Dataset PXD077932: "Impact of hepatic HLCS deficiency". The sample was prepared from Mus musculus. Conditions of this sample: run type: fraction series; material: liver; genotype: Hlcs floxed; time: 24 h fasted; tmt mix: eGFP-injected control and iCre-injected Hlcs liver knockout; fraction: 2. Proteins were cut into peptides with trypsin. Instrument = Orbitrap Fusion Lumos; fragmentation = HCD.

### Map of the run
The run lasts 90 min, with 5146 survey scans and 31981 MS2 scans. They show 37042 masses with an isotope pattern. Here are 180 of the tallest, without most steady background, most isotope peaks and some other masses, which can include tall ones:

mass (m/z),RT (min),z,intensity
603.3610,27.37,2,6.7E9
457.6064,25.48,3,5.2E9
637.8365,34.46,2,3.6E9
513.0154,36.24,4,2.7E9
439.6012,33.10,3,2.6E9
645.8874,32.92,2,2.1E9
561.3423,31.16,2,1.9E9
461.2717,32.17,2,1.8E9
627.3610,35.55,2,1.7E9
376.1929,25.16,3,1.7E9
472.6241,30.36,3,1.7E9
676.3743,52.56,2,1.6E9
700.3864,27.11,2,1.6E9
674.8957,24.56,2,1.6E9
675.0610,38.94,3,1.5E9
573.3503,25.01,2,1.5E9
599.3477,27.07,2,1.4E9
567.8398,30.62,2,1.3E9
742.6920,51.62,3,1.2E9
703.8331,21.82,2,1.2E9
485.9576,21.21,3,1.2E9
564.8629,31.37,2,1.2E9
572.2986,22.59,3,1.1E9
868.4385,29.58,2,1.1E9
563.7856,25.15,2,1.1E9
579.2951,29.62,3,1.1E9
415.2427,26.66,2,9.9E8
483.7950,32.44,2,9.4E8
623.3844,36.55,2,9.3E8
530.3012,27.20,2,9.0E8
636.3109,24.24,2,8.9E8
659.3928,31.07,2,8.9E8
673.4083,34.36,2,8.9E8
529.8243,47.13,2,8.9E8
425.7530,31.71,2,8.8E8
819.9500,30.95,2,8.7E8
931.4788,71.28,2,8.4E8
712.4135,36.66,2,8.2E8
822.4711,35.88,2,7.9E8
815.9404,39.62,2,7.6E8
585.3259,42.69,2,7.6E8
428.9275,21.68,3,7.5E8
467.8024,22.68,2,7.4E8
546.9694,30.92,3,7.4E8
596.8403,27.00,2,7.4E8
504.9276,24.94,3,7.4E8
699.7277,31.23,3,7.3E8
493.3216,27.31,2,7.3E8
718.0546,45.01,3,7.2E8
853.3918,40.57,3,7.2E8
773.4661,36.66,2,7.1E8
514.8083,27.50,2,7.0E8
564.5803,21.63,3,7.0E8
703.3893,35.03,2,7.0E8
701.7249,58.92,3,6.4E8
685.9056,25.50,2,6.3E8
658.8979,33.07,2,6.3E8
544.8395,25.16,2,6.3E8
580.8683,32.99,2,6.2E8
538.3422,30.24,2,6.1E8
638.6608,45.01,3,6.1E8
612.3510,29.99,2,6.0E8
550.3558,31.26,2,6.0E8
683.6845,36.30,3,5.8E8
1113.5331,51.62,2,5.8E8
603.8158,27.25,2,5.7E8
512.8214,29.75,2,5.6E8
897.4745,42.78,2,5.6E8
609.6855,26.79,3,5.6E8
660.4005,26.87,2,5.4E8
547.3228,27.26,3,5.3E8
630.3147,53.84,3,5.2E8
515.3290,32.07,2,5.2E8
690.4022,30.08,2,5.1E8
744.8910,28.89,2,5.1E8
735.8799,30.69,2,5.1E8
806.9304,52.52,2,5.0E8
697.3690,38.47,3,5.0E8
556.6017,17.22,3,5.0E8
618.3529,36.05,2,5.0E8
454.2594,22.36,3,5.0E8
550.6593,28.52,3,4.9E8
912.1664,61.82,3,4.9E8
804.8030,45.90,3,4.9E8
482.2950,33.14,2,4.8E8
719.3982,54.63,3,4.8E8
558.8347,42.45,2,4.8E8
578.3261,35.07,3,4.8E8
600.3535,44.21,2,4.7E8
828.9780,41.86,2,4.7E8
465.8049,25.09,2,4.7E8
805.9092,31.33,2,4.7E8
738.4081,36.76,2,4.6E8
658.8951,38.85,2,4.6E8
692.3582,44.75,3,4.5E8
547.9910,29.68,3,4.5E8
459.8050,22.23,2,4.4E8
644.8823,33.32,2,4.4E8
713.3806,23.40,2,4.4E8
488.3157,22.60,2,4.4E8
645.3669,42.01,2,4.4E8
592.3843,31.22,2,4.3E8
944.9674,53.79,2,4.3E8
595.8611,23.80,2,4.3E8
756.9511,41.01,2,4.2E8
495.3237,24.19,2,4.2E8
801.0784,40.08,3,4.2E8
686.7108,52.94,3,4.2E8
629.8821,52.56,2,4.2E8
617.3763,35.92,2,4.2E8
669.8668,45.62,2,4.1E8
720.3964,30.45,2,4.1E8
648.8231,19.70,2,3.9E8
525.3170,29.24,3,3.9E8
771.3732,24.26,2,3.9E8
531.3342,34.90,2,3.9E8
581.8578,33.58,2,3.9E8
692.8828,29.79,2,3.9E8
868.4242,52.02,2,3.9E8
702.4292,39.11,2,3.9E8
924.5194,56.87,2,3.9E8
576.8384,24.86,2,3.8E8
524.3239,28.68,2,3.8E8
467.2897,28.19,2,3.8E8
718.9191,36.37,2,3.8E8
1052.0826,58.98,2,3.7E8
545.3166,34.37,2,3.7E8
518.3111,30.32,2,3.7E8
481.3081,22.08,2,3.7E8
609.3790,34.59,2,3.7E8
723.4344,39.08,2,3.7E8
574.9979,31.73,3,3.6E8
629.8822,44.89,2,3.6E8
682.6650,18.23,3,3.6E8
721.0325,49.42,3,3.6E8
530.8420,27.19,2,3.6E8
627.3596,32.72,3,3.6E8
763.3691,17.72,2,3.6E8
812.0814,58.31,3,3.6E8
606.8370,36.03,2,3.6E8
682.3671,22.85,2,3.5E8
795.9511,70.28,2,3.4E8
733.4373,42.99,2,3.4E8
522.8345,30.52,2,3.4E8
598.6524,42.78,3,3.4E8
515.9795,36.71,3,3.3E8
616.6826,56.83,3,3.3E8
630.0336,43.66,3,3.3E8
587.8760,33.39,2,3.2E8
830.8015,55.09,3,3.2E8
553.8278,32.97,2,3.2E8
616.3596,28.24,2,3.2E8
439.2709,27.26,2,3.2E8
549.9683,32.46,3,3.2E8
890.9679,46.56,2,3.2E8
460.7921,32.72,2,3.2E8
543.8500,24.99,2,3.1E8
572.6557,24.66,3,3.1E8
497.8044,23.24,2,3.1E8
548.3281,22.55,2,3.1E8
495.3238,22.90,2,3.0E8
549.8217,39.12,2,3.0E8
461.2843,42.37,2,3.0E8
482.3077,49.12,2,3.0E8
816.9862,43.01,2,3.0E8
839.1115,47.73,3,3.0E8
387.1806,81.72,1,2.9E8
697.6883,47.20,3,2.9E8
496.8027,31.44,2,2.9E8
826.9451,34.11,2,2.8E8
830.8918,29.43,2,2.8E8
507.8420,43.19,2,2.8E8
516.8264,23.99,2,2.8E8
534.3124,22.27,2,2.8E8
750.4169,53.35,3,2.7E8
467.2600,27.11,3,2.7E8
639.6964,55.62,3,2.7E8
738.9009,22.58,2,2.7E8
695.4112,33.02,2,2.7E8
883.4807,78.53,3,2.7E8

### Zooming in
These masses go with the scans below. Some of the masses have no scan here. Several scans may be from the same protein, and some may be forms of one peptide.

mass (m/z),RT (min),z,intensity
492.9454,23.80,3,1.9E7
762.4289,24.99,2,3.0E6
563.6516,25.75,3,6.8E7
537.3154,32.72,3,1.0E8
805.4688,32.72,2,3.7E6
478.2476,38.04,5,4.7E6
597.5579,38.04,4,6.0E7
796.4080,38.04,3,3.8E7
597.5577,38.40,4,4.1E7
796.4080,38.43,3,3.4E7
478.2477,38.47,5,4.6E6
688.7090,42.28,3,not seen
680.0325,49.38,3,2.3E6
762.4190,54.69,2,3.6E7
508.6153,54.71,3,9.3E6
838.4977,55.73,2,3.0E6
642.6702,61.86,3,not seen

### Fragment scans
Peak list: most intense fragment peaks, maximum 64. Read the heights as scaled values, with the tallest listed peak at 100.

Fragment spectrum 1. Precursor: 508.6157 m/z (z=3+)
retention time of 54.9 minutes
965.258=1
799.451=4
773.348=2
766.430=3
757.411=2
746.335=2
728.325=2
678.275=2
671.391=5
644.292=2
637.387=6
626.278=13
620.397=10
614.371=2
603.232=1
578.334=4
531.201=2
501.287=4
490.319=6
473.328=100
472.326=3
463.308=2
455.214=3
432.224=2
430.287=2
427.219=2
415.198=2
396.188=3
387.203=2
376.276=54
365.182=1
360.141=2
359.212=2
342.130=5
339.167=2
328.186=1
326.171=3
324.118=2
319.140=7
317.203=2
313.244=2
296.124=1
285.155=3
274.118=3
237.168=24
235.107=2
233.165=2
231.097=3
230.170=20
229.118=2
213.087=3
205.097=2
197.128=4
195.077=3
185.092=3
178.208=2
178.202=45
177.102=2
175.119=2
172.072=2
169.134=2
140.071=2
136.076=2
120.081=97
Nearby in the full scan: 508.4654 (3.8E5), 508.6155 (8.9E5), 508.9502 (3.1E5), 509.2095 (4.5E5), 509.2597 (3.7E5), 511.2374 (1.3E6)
Proposed sequence: ETEINGFLFPK[+229.1629] (0.99)
Fragment ions: y1 at 376.276; y2 at 473.328; y2^2 at 237.168; y3 at 620.397; b2 at 231.097; b3 at 360.141; b6 at 644.292; b2-18 at 213.087; b3-18 at 342.130; b4-18 at 455.214; b6-18 at 626.278; b7-18 at 773.348; NG internal at 172.072; GF-28 internal at 177.102; GF internal at 205.097; ING internal at 285.155; NGF internal at 319.140; INGF internal at 432.224; imm F at 120.081; whole tag at 230.170

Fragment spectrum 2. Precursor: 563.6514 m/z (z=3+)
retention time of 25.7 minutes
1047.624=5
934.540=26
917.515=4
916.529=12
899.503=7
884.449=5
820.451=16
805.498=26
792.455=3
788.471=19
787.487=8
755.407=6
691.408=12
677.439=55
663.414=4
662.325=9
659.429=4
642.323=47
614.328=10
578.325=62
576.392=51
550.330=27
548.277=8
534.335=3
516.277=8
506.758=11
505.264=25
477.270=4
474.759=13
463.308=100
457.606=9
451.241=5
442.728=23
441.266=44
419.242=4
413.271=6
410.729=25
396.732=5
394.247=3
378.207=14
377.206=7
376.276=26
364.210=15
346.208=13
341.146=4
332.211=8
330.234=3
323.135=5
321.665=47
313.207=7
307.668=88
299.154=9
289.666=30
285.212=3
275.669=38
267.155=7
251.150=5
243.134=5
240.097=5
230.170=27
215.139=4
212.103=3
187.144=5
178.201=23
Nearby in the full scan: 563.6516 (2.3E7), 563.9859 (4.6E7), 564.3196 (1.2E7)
Proposed sequence: [+229.1629]-M[+15.9949]QHLEQTLSK[+229.1629] (0.99)
Fragment ions: y1 at 376.276; y2 at 463.308; y3 at 576.392; y4 at 677.439; y5 at 805.498; y6 at 934.540; y7 at 1047.624; b1 at 377.206; b2 at 505.264; b3 at 642.323; b3^2 at 321.665; b4 at 755.407; b4^2 at 378.207; b5 at 884.449; b5^2 at 442.728; b6^2 at 506.758; y4-18 at 659.429; y5-18 at 787.487; y5-17 at 788.471; y5-18^2 at 394.247; y6-18 at 916.529; y6-17 at 917.515; b2-64 at 441.266; b3-64 at 578.325; b4-64 at 691.408; b5-64 at 820.451; b7-18^2 at 548.277; a2 at 477.270; a3 at 614.328; TL-28 internal at 187.144; TL internal at 215.139; LE internal at 243.134; HL internal at 251.150; whole tag at 230.170

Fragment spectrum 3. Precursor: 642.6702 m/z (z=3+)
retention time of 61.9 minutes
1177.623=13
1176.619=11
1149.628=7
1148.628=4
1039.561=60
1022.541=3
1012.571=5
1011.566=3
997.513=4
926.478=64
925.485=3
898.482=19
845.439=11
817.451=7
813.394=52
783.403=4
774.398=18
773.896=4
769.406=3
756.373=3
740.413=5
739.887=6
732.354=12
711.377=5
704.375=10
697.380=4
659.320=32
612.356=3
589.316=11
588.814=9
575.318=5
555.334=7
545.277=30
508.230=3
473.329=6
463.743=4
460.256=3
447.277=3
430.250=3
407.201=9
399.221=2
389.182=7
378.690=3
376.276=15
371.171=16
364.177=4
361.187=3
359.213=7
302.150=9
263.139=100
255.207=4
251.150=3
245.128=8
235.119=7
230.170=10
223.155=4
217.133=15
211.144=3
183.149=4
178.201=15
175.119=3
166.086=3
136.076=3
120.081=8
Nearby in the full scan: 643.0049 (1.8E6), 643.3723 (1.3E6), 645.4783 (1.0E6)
Proposed sequence: [+229.1629]-EADNPGILHPFGSVPF (0.99)
Fragment ions: y1 at 166.086; y2 at 263.139; b1 at 359.213; b2 at 430.250; b3 at 545.277; b4 at 659.320; b5 at 756.373; b6 at 813.394; b7 at 926.478; b8 at 1039.561; b9 at 1176.619; b9^2 at 588.814; y2-18 at 245.128; b8-17 at 1022.541; b13-18^2 at 773.896; a7 at 898.482; a8 at 1011.566; a9 at 1148.628; LH-28 internal at 223.155; HP internal at 235.119; LH internal at 251.150; PFG internal at 302.150; PFGS internal at 389.182; imm F at 120.081; whole tag at 230.170; b9^2 isotope at 589.316; b9 isotope at 1177.623

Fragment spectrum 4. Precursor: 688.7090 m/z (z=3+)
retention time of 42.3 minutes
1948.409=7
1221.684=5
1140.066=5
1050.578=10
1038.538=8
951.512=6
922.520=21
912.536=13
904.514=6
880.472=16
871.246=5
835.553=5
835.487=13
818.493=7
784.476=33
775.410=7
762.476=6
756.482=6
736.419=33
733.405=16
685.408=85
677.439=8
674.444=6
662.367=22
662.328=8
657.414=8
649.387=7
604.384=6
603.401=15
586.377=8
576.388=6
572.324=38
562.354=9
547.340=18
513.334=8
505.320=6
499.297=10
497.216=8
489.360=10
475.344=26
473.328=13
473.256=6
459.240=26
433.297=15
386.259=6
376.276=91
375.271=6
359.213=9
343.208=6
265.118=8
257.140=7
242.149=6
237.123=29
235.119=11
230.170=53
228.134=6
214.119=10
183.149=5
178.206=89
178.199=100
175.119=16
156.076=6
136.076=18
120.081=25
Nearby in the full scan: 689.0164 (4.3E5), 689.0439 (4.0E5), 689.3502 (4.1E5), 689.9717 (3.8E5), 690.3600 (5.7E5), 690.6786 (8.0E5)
Proposed sequence: [+229.1629]-GGDIIVQNSAFADNGK[+229.1629] (0.99)
Fragment ions: y1 at 376.276; y2 at 433.297; y3 at 547.340; y4 at 662.367; y5 at 733.405; y6 at 880.472; y7 at 951.512; y8 at 1038.538; b3 at 459.240; b4 at 572.324; b5 at 685.408; b6 at 784.476; b7 at 912.536; a5 at 657.414; a6 at 756.482; imm F at 120.081; whole tag at 230.170

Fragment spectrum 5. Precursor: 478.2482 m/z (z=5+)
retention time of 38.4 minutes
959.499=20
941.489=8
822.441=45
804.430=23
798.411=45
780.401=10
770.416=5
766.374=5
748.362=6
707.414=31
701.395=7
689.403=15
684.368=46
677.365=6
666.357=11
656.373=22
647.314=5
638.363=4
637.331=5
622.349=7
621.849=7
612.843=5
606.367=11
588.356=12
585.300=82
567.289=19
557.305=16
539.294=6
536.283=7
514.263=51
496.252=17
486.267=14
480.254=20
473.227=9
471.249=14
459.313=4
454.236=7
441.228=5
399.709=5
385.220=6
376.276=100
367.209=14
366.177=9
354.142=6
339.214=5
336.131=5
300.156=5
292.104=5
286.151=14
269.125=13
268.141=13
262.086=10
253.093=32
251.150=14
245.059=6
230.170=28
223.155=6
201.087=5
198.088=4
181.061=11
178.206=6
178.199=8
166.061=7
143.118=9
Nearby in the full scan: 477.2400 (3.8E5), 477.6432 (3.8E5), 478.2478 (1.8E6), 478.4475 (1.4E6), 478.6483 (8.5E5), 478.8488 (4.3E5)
Proposed sequence: ERVEAVNM[+15.9949]AEGIIHDTETK[+229.1629] (0.99)
Fragment ions: y1 at 376.276; y3 at 606.367; y4 at 707.414; y5 at 822.441; y6 at 959.499; y6^2 at 480.254; y9^2 at 621.849; b2 at 286.151; b3 at 385.220; b4 at 514.263; b5 at 585.300; b6 at 684.368; b7 at 798.411; b7^2 at 399.709; b8^2 at 473.227; y2-18 at 459.313; y3-18 at 588.356; y4-18 at 689.403; y5-18 at 804.430; y6-18 at 941.489; y6-18^2 at 471.249; y9-18^2 at 612.843; y10-18^2 at 677.365; b2-18 at 268.141; b2-17 at 269.125; b3-18 at 367.209; b4-18 at 496.252; b5-18 at 567.289; b6-18 at 666.357; b7-18 at 780.401; a4 at 486.267; a5 at 557.305; a6 at 656.373; a7 at 770.416; EA internal at 201.087; IH-28 internal at 223.155; IH internal at 251.150; HD internal at 253.093; NM[+15.9949] internal at 262.086; VEA internal at 300.156; HDT-18 internal at 336.131; HDT internal at 354.142; IHD internal at 366.177; whole tag at 230.170; y9^2 isotope at 622.349

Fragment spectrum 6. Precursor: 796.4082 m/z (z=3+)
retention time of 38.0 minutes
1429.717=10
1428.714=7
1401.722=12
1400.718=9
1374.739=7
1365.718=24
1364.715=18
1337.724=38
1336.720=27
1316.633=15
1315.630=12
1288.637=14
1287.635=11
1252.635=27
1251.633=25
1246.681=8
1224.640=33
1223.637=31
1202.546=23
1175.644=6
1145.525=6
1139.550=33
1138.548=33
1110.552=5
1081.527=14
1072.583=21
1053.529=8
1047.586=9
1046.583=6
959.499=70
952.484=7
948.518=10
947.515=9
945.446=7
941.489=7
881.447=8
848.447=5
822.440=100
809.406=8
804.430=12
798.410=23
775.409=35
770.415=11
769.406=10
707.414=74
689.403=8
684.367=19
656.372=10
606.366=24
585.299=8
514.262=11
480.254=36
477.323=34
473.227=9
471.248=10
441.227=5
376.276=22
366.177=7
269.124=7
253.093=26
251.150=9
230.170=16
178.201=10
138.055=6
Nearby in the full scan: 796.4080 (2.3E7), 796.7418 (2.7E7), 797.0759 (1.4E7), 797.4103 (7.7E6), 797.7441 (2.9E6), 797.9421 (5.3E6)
The same neutral mass as scan 5, at another charge and at about the same time. Shared peaks include scan 5's b7, b8^2, y1, y3, y4, y5, y6 and y6^2.
Proposed sequence: ERVEAVNM[+15.9949]AEGIIHDTETK[+229.1629] (0.99)
Fragment ions: y1 at 376.276; y2 at 477.323; y3 at 606.366; y4 at 707.414; y5 at 822.440; y6 at 959.499; y6^2 at 480.254; y7 at 1072.583; b4 at 514.262; b5 at 585.299; b6 at 684.367; b7 at 798.410; b8 at 945.446; b8^2 at 473.227; b10 at 1145.525; b11 at 1202.546; b12 at 1315.630; b13 at 1428.714; y4-18 at 689.403; y5-18 at 804.430; y6-18 at 941.489; y6-18^2 at 471.248; b2-17 at 269.124; b8-64 at 881.447; b9-64 at 952.484; b10-64 at 1081.527; b11-64 at 1138.548; b12-64 at 1251.633; b13-64 at 1364.715; a6 at 656.372; a7 at 770.415; a12 at 1287.635; a13 at 1400.718; IH internal at 251.150; HD internal at 253.093; IHD internal at 366.177; whole tag at 230.170; b11-64 isotope at 1139.550; b12-64 isotope at 1252.635; a12 isotope at 1288.637; b12 isotope at 1316.633; b13-64 isotope at 1365.718; a13 isotope at 1401.722; b13 isotope at 1429.717

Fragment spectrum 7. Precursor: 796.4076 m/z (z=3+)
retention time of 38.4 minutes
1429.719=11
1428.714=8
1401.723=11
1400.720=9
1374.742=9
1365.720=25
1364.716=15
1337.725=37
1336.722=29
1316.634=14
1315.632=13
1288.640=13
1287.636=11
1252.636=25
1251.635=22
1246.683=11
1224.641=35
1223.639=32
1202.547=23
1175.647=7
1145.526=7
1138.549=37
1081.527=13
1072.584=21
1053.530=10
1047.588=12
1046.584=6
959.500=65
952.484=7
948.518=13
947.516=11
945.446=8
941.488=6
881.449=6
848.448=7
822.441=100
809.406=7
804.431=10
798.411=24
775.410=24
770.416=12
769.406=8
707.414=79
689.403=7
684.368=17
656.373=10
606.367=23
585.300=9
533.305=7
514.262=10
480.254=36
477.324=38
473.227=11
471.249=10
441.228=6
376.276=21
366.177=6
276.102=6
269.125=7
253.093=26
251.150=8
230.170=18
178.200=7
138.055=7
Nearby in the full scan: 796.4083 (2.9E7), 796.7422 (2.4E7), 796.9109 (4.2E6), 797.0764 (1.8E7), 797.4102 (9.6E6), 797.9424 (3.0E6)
The same precursor as scan 6 and at about the same time. Shared peaks include scan 6's y1, y2, y3, y4, y5, y6, y6^2 and y7.
Proposed sequence: ERVEAVNM[+15.9949]AEGIIHDTETK[+229.1629] (0.99)
Fragment ions: y1 at 376.276; y2 at 477.324; y3 at 606.367; y4 at 707.414; y5 at 822.441; y6 at 959.500; y6^2 at 480.254; y7 at 1072.584; b4 at 514.262; b5 at 585.300; b6 at 684.368; b7 at 798.411; b8 at 945.446; b8^2 at 473.227; b10 at 1145.526; b11 at 1202.547; b12 at 1315.632; b13 at 1428.714; y4-18 at 689.403; y5-18 at 804.431; y6-18 at 941.488; y6-18^2 at 471.249; b2-17 at 269.125; b8-64 at 881.449; b9-64 at 952.484; b10-64 at 1081.527; b11-64 at 1138.549; b12-64 at 1251.635; b13-64 at 1364.716; a6 at 656.373; a7 at 770.416; a12 at 1287.636; a13 at 1400.720; IH internal at 251.150; HD internal at 253.093; IHD internal at 366.177; whole tag at 230.170; b12-64 isotope at 1252.636; a12 isotope at 1288.640; b12 isotope at 1316.634; a13 isotope at 1401.723; b13 isotope at 1429.719

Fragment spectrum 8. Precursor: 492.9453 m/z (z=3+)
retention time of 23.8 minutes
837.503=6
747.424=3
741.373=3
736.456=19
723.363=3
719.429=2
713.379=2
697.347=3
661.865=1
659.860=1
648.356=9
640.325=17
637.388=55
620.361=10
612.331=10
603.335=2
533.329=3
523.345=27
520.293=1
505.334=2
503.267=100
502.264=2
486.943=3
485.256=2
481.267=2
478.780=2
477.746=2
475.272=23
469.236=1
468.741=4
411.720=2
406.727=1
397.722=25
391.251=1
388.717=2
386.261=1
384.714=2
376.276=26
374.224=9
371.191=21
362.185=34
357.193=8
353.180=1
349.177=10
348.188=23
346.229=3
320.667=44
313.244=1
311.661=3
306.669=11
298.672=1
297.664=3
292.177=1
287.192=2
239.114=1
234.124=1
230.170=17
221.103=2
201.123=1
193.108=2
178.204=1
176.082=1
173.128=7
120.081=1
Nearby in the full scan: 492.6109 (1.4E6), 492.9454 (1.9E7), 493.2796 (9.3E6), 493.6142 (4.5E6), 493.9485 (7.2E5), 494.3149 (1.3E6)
Proposed sequence: [+229.1629]-GSEHTVNFK[+229.1629] (0.99)
Fragment ions: y1 at 376.276; y2 at 523.345; y3 at 637.388; y4 at 736.456; y5 at 837.503; b1 at 287.192; b2 at 374.224; b3 at 503.267; b4 at 640.325; b4^2 at 320.667; b5 at 741.373; b5^2 at 371.191; b7^2 at 477.746; y2-18 at 505.334; y3-17 at 620.361; y4-17 at 719.429; y6-18^2 at 478.780; b3-18 at 485.256; b4-18^2 at 311.661; b5-18 at 723.363; b5-18^2 at 362.185; b6-18^2 at 411.720; b7-18^2 at 468.741; b7-17^2 at 469.236; a2 at 346.229; a3 at 475.272; a4 at 612.331; a5 at 713.379; precursor-18^3 at 486.943; TV-28 internal at 173.128; TV internal at 201.123; HT-18 internal at 221.103; HT internal at 239.114; imm F at 120.081; whole tag at 230.170

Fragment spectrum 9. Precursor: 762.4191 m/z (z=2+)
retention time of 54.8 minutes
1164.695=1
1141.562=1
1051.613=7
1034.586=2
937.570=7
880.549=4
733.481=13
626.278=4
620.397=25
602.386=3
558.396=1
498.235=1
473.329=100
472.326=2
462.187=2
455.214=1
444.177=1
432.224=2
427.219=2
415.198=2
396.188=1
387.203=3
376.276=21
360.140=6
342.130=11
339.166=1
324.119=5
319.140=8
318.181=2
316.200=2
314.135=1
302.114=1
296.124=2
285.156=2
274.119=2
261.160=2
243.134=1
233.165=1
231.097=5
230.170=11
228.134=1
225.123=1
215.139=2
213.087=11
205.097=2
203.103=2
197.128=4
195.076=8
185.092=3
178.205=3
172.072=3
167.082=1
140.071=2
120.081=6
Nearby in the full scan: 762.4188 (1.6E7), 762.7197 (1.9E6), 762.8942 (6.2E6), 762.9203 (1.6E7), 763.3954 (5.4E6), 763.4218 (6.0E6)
The same neutral mass as scan 1, at another charge and at about the same time. Recurring here: scan 1's b2, b3, y1, y2 and y3.
Proposed sequence: ETEINGFLFPK[+229.1629] (0.99)
Fragment ions: y1 at 376.276; y2 at 473.329; y3 at 620.397; y4 at 733.481; y5 at 880.549; y6 at 937.570; y7 at 1051.613; y8 at 1164.695; b2 at 231.097; b3 at 360.140; y3-18 at 602.386; y7-17 at 1034.586; b2-18 at 213.087; b3-18 at 342.130; b4-18 at 455.214; b6-18 at 626.278; a2 at 203.103; NG internal at 172.072; GF internal at 205.097; EI-28 internal at 215.139; EI-18 internal at 225.123; IN internal at 228.134; FL-28 internal at 233.165; EI internal at 243.134; FL internal at 261.160; ING internal at 285.156; GFL internal at 318.181; NGF internal at 319.140; INGF internal at 432.224; imm F at 120.081; whole tag at 230.170

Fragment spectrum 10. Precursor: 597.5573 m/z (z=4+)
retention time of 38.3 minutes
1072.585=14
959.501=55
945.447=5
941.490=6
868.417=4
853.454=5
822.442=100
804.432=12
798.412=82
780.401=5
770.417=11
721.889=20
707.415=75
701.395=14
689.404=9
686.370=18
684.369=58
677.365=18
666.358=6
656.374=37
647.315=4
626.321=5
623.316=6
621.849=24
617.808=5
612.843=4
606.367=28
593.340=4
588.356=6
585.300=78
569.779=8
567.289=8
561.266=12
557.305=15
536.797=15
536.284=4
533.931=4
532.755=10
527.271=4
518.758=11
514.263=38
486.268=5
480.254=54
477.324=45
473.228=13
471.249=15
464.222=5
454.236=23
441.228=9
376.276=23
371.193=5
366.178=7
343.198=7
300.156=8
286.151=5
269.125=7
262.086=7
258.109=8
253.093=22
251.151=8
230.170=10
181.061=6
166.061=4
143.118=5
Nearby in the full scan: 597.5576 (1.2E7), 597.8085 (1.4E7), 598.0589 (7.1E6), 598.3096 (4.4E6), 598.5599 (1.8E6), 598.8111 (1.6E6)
The same neutral mass as scan 7, in a different charge state and at about the same time. Recurring here: that scan's y1, y2, y3, y4, y5, y6, y6^2 and y7.
Proposed sequence: ERVEAVNM[+15.9949]AEGIIHDTETK[+229.1629] (0.99)
Fragment ions: y1 at 376.276; y2 at 477.324; y3 at 606.367; y4 at 707.415; y5 at 822.442; y6 at 959.501; y6^2 at 480.254; y7 at 1072.585; y7^2 at 536.797; y8^2 at 593.340; y9^2 at 621.849; y10^2 at 686.370; y11^2 at 721.889; b2 at 286.151; b4 at 514.263; b5 at 585.300; b6 at 684.369; b7 at 798.412; b8 at 945.447; b8^2 at 473.228; y3-18 at 588.356; y4-18 at 689.404; y5-18 at 804.432; y6-18 at 941.490; y6-18^2 at 471.249; y9-18^2 at 612.843; y10-18^2 at 677.365; b2-17 at 269.125; b5-18 at 567.289; b6-18 at 666.358; b7-18 at 780.401; b8-18^2 at 464.222; a4 at 486.268; a5 at 557.305; a6 at 656.374; a7 at 770.417; IH internal at 251.151; HD internal at 253.093; AEG internal at 258.109; NM[+15.9949] internal at 262.086; VEA internal at 300.156; IHD internal at 366.178; AEGI internal at 371.193; whole tag at 230.170

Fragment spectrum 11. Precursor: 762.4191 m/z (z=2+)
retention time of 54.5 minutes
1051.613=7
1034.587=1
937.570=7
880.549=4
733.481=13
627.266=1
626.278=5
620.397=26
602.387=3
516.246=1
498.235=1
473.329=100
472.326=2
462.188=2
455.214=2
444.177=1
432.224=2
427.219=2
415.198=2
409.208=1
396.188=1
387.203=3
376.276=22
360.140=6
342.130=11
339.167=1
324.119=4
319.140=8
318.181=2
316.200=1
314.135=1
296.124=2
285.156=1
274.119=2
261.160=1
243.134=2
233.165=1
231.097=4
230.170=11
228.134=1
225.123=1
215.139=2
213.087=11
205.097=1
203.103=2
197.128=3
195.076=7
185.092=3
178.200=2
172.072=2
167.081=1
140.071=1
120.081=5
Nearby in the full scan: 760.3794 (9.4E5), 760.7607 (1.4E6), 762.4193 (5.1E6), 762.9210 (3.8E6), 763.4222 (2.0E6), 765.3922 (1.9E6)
Same precursor as scan 9 and at about the same time. Recurring here: scan 9's b3, y1, y2, y3, y4, y5, y6 and y7.
Proposed sequence: ETEINGFLFPK[+229.1629] (0.99)
Fragment ions: y1 at 376.276; y2 at 473.329; y3 at 620.397; y4 at 733.481; y5 at 880.549; y6 at 937.570; y7 at 1051.613; b2 at 231.097; b3 at 360.140; y3-18 at 602.387; y7-17 at 1034.587; b2-18 at 213.087; b3-18 at 342.130; b4-18 at 455.214; b6-18 at 626.278; b6-17 at 627.266; a2 at 203.103; NG internal at 172.072; GF internal at 205.097; EI-28 internal at 215.139; EI-18 internal at 225.123; IN internal at 228.134; FL-28 internal at 233.165; EI internal at 243.134; FL internal at 261.160; ING internal at 285.156; GFL internal at 318.181; NGF internal at 319.140; INGF internal at 432.224; imm F at 120.081; whole tag at 230.170

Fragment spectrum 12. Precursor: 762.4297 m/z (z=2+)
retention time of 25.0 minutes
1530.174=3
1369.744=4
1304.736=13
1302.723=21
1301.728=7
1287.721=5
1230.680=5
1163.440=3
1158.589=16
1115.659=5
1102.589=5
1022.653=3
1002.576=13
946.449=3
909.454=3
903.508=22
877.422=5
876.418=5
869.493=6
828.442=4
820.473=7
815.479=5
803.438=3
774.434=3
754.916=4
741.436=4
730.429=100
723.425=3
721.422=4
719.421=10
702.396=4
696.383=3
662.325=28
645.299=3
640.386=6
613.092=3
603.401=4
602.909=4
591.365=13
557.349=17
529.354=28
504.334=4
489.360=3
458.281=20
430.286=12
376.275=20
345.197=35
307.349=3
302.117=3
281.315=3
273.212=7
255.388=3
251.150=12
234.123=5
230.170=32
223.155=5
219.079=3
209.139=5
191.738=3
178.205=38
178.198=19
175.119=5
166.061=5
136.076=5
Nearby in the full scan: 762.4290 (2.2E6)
Proposed sequence: [+229.1629]-DIVM[+15.9949]TQSQK[+229.1629] (0.99)
Fragment ions: y1 at 376.275; y2 at 504.334; y3 at 591.365; y4 at 719.421; y5 at 820.473; b1 at 345.197; b2 at 458.281; b3 at 557.349; y4-17 at 702.396; y5-17 at 803.438; y6-64 at 903.508; y7-64 at 1002.576; y8-64 at 1115.659; b4-64 at 640.386; b5-64 at 741.436; b6-64 at 869.493; a2 at 430.286; a3 at 529.354; precursor-64^2 at 730.429; whole tag at 230.170

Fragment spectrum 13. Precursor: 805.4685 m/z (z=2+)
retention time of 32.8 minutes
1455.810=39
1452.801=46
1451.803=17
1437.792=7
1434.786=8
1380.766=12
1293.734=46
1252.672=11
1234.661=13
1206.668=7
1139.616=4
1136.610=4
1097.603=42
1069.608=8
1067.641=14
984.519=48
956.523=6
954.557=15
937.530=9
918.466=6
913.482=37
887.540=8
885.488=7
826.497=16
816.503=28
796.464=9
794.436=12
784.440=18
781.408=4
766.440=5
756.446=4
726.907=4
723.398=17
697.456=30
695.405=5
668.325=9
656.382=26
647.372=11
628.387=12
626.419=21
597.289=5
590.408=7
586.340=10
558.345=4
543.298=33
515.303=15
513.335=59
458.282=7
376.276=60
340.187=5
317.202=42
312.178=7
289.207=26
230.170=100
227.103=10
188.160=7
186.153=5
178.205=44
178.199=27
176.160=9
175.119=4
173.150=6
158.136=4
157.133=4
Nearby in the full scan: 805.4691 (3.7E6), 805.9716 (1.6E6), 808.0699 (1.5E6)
Proposed sequence: [+229.1629]-SPEIQEALHK[+229.1629] (0.99)
Fragment ions: y1 at 376.276; y2 at 513.335; y3 at 626.419; y4 at 697.456; y5 at 826.497; y6 at 954.557; y7 at 1067.641; y9 at 1293.734; y9^2 at 647.372; b1 at 317.202; b3 at 543.298; b4 at 656.382; b5 at 784.440; b6 at 913.482; b7 at 984.519; b8 at 1097.603; b9 at 1234.661; y6-17 at 937.530; a1 at 289.207; a3 at 515.303; a4 at 628.387; a5 at 756.446; a6 at 885.488; a7 at 956.523; a8 at 1069.608; a9 at 1206.668; precursor-18^2 at 796.464; PE internal at 227.103; PEI internal at 340.187; PEIQE internal at 597.289; PEIQEA internal at 668.325; whole tag at 230.170

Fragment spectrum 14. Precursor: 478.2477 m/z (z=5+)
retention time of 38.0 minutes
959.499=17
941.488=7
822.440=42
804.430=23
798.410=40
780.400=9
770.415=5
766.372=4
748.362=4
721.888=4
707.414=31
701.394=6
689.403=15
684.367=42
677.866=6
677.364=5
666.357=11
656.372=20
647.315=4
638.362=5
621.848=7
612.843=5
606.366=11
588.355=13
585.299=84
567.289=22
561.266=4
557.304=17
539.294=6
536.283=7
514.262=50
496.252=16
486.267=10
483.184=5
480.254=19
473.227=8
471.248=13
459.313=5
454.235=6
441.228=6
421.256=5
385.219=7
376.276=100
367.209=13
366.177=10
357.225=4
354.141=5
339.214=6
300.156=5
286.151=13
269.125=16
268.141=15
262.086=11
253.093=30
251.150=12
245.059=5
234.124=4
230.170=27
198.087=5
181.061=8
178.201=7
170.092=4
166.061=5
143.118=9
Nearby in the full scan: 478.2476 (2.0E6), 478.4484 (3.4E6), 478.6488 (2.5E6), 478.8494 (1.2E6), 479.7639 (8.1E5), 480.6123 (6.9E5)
Same neutral mass as scan 6, in a different charge state and at about the same time. Recurring here: that scan's b7, b8^2, y1, y3, y4, y5, y6 and y6^2.
Proposed sequence: ERVEAVNM[+15.9949]AEGIIHDTETK[+229.1629] (0.99)
Fragment ions: y1 at 376.276; y3 at 606.366; y4 at 707.414; y5 at 822.440; y6 at 959.499; y6^2 at 480.254; y9^2 at 621.848; y11^2 at 721.888; b2 at 286.151; b3 at 385.219; b4 at 514.262; b5 at 585.299; b6 at 684.367; b7 at 798.410; b8^2 at 473.227; y2-18 at 459.313; y3-18 at 588.355; y4-18 at 689.403; y5-18 at 804.430; y6-18 at 941.488; y6-18^2 at 471.248; y9-18^2 at 612.843; y10-18^2 at 677.364; b2-18 at 268.141; b2-17 at 269.125; b3-18 at 367.209; b4-18 at 496.252; b5-18 at 567.289; b6-18 at 666.357; b7-18 at 780.400; a3 at 357.225; a4 at 486.267; a5 at 557.304; a6 at 656.372; a7 at 770.415; IH internal at 251.150; HD internal at 253.093; NM[+15.9949] internal at 262.086; VEA internal at 300.156; HDT internal at 354.141; IHD internal at 366.177; GIIH internal at 421.256; HDTE internal at 483.184; whole tag at 230.170; y10-18^2 isotope at 677.866

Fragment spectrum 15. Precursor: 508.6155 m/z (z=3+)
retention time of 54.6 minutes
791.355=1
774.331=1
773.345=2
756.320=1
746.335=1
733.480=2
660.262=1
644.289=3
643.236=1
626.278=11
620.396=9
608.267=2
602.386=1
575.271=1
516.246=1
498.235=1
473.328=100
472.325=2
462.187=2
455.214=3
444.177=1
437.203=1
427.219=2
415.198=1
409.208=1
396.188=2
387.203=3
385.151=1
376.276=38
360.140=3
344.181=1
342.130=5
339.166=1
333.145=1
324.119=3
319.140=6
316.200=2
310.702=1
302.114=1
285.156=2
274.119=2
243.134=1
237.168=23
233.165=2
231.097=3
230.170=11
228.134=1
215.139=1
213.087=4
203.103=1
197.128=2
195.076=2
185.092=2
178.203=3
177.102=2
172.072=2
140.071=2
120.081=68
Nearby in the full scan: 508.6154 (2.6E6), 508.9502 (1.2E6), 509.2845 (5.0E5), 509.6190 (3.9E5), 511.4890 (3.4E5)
Same precursor as scan 1 and at about the same time. Recurring here: scan 1's b2, b3, b6, y1, y2, y2^2 and y3.
Proposed sequence: ETEINGFLFPK[+229.1629] (0.99)
Fragment ions: y1 at 376.276; y2 at 473.328; y2^2 at 237.168; y3 at 620.396; y3^2 at 310.702; y4 at 733.480; b2 at 231.097; b3 at 360.140; b6 at 644.289; b7 at 791.355; y3-18 at 602.386; b2-18 at 213.087; b3-18 at 342.130; b4-18 at 455.214; b6-18 at 626.278; b7-18 at 773.345; b7-17 at 774.331; a2 at 203.103; NG internal at 172.072; EI-28 internal at 215.139; IN internal at 228.134; EI internal at 243.134; ING internal at 285.156; NGF internal at 319.140; TEI internal at 344.181; imm F at 120.081; whole tag at 230.170

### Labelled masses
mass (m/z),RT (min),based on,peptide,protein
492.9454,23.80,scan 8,[+229.1629]-GSEHTVNFK[+229.1629],Ca8
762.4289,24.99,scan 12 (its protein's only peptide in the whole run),[+229.1629]-DIVM[+15.9949]TQSQK[+229.1629],Igkv6-13 (rests on one peptide)
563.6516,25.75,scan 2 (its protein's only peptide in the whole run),[+229.1629]-M[+15.9949]QHLEQTLSK[+229.1629],Serpina1a (or a close relative) (rests on one peptide)
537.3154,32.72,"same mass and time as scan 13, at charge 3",[+229.1629]-SPEIQEALHK[+229.1629],Cyp27a1
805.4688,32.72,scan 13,[+229.1629]-SPEIQEALHK[+229.1629],Cyp27a1
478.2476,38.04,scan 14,ERVEAVNM[+15.9949]AEGIIHDTETK[+229.1629],Hspa9
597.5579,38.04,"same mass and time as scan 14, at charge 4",ERVEAVNM[+15.9949]AEGIIHDTETK[+229.1629],Hspa9
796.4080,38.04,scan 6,ERVEAVNM[+15.9949]AEGIIHDTETK[+229.1629],Hspa9
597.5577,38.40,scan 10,ERVEAVNM[+15.9949]AEGIIHDTETK[+229.1629],Hspa9
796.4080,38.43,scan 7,ERVEAVNM[+15.9949]AEGIIHDTETK[+229.1629],Hspa9
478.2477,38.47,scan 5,ERVEAVNM[+15.9949]AEGIIHDTETK[+229.1629],Hspa9
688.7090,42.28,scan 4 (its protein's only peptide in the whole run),[+229.1629]-GGDIIVQNSAFADNGK[+229.1629],Cemip2 (rests on one peptide)
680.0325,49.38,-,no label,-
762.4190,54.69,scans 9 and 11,ETEINGFLFPK[+229.1629],Cyp27a1
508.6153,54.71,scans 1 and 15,ETEINGFLFPK[+229.1629],Cyp27a1
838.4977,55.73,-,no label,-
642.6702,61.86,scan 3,[+229.1629]-EADNPGILHPFGSVPF,Cyp27a1

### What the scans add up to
- Scans 1, 3, 9, 11, 13 and 15: 3 peptides of Sterol 26-hydroxylase, mitochondrial (Cyp27a1, Q9DBG1). These scans cover residues 356-365, 413-423 and 457-472 of its 533 residues.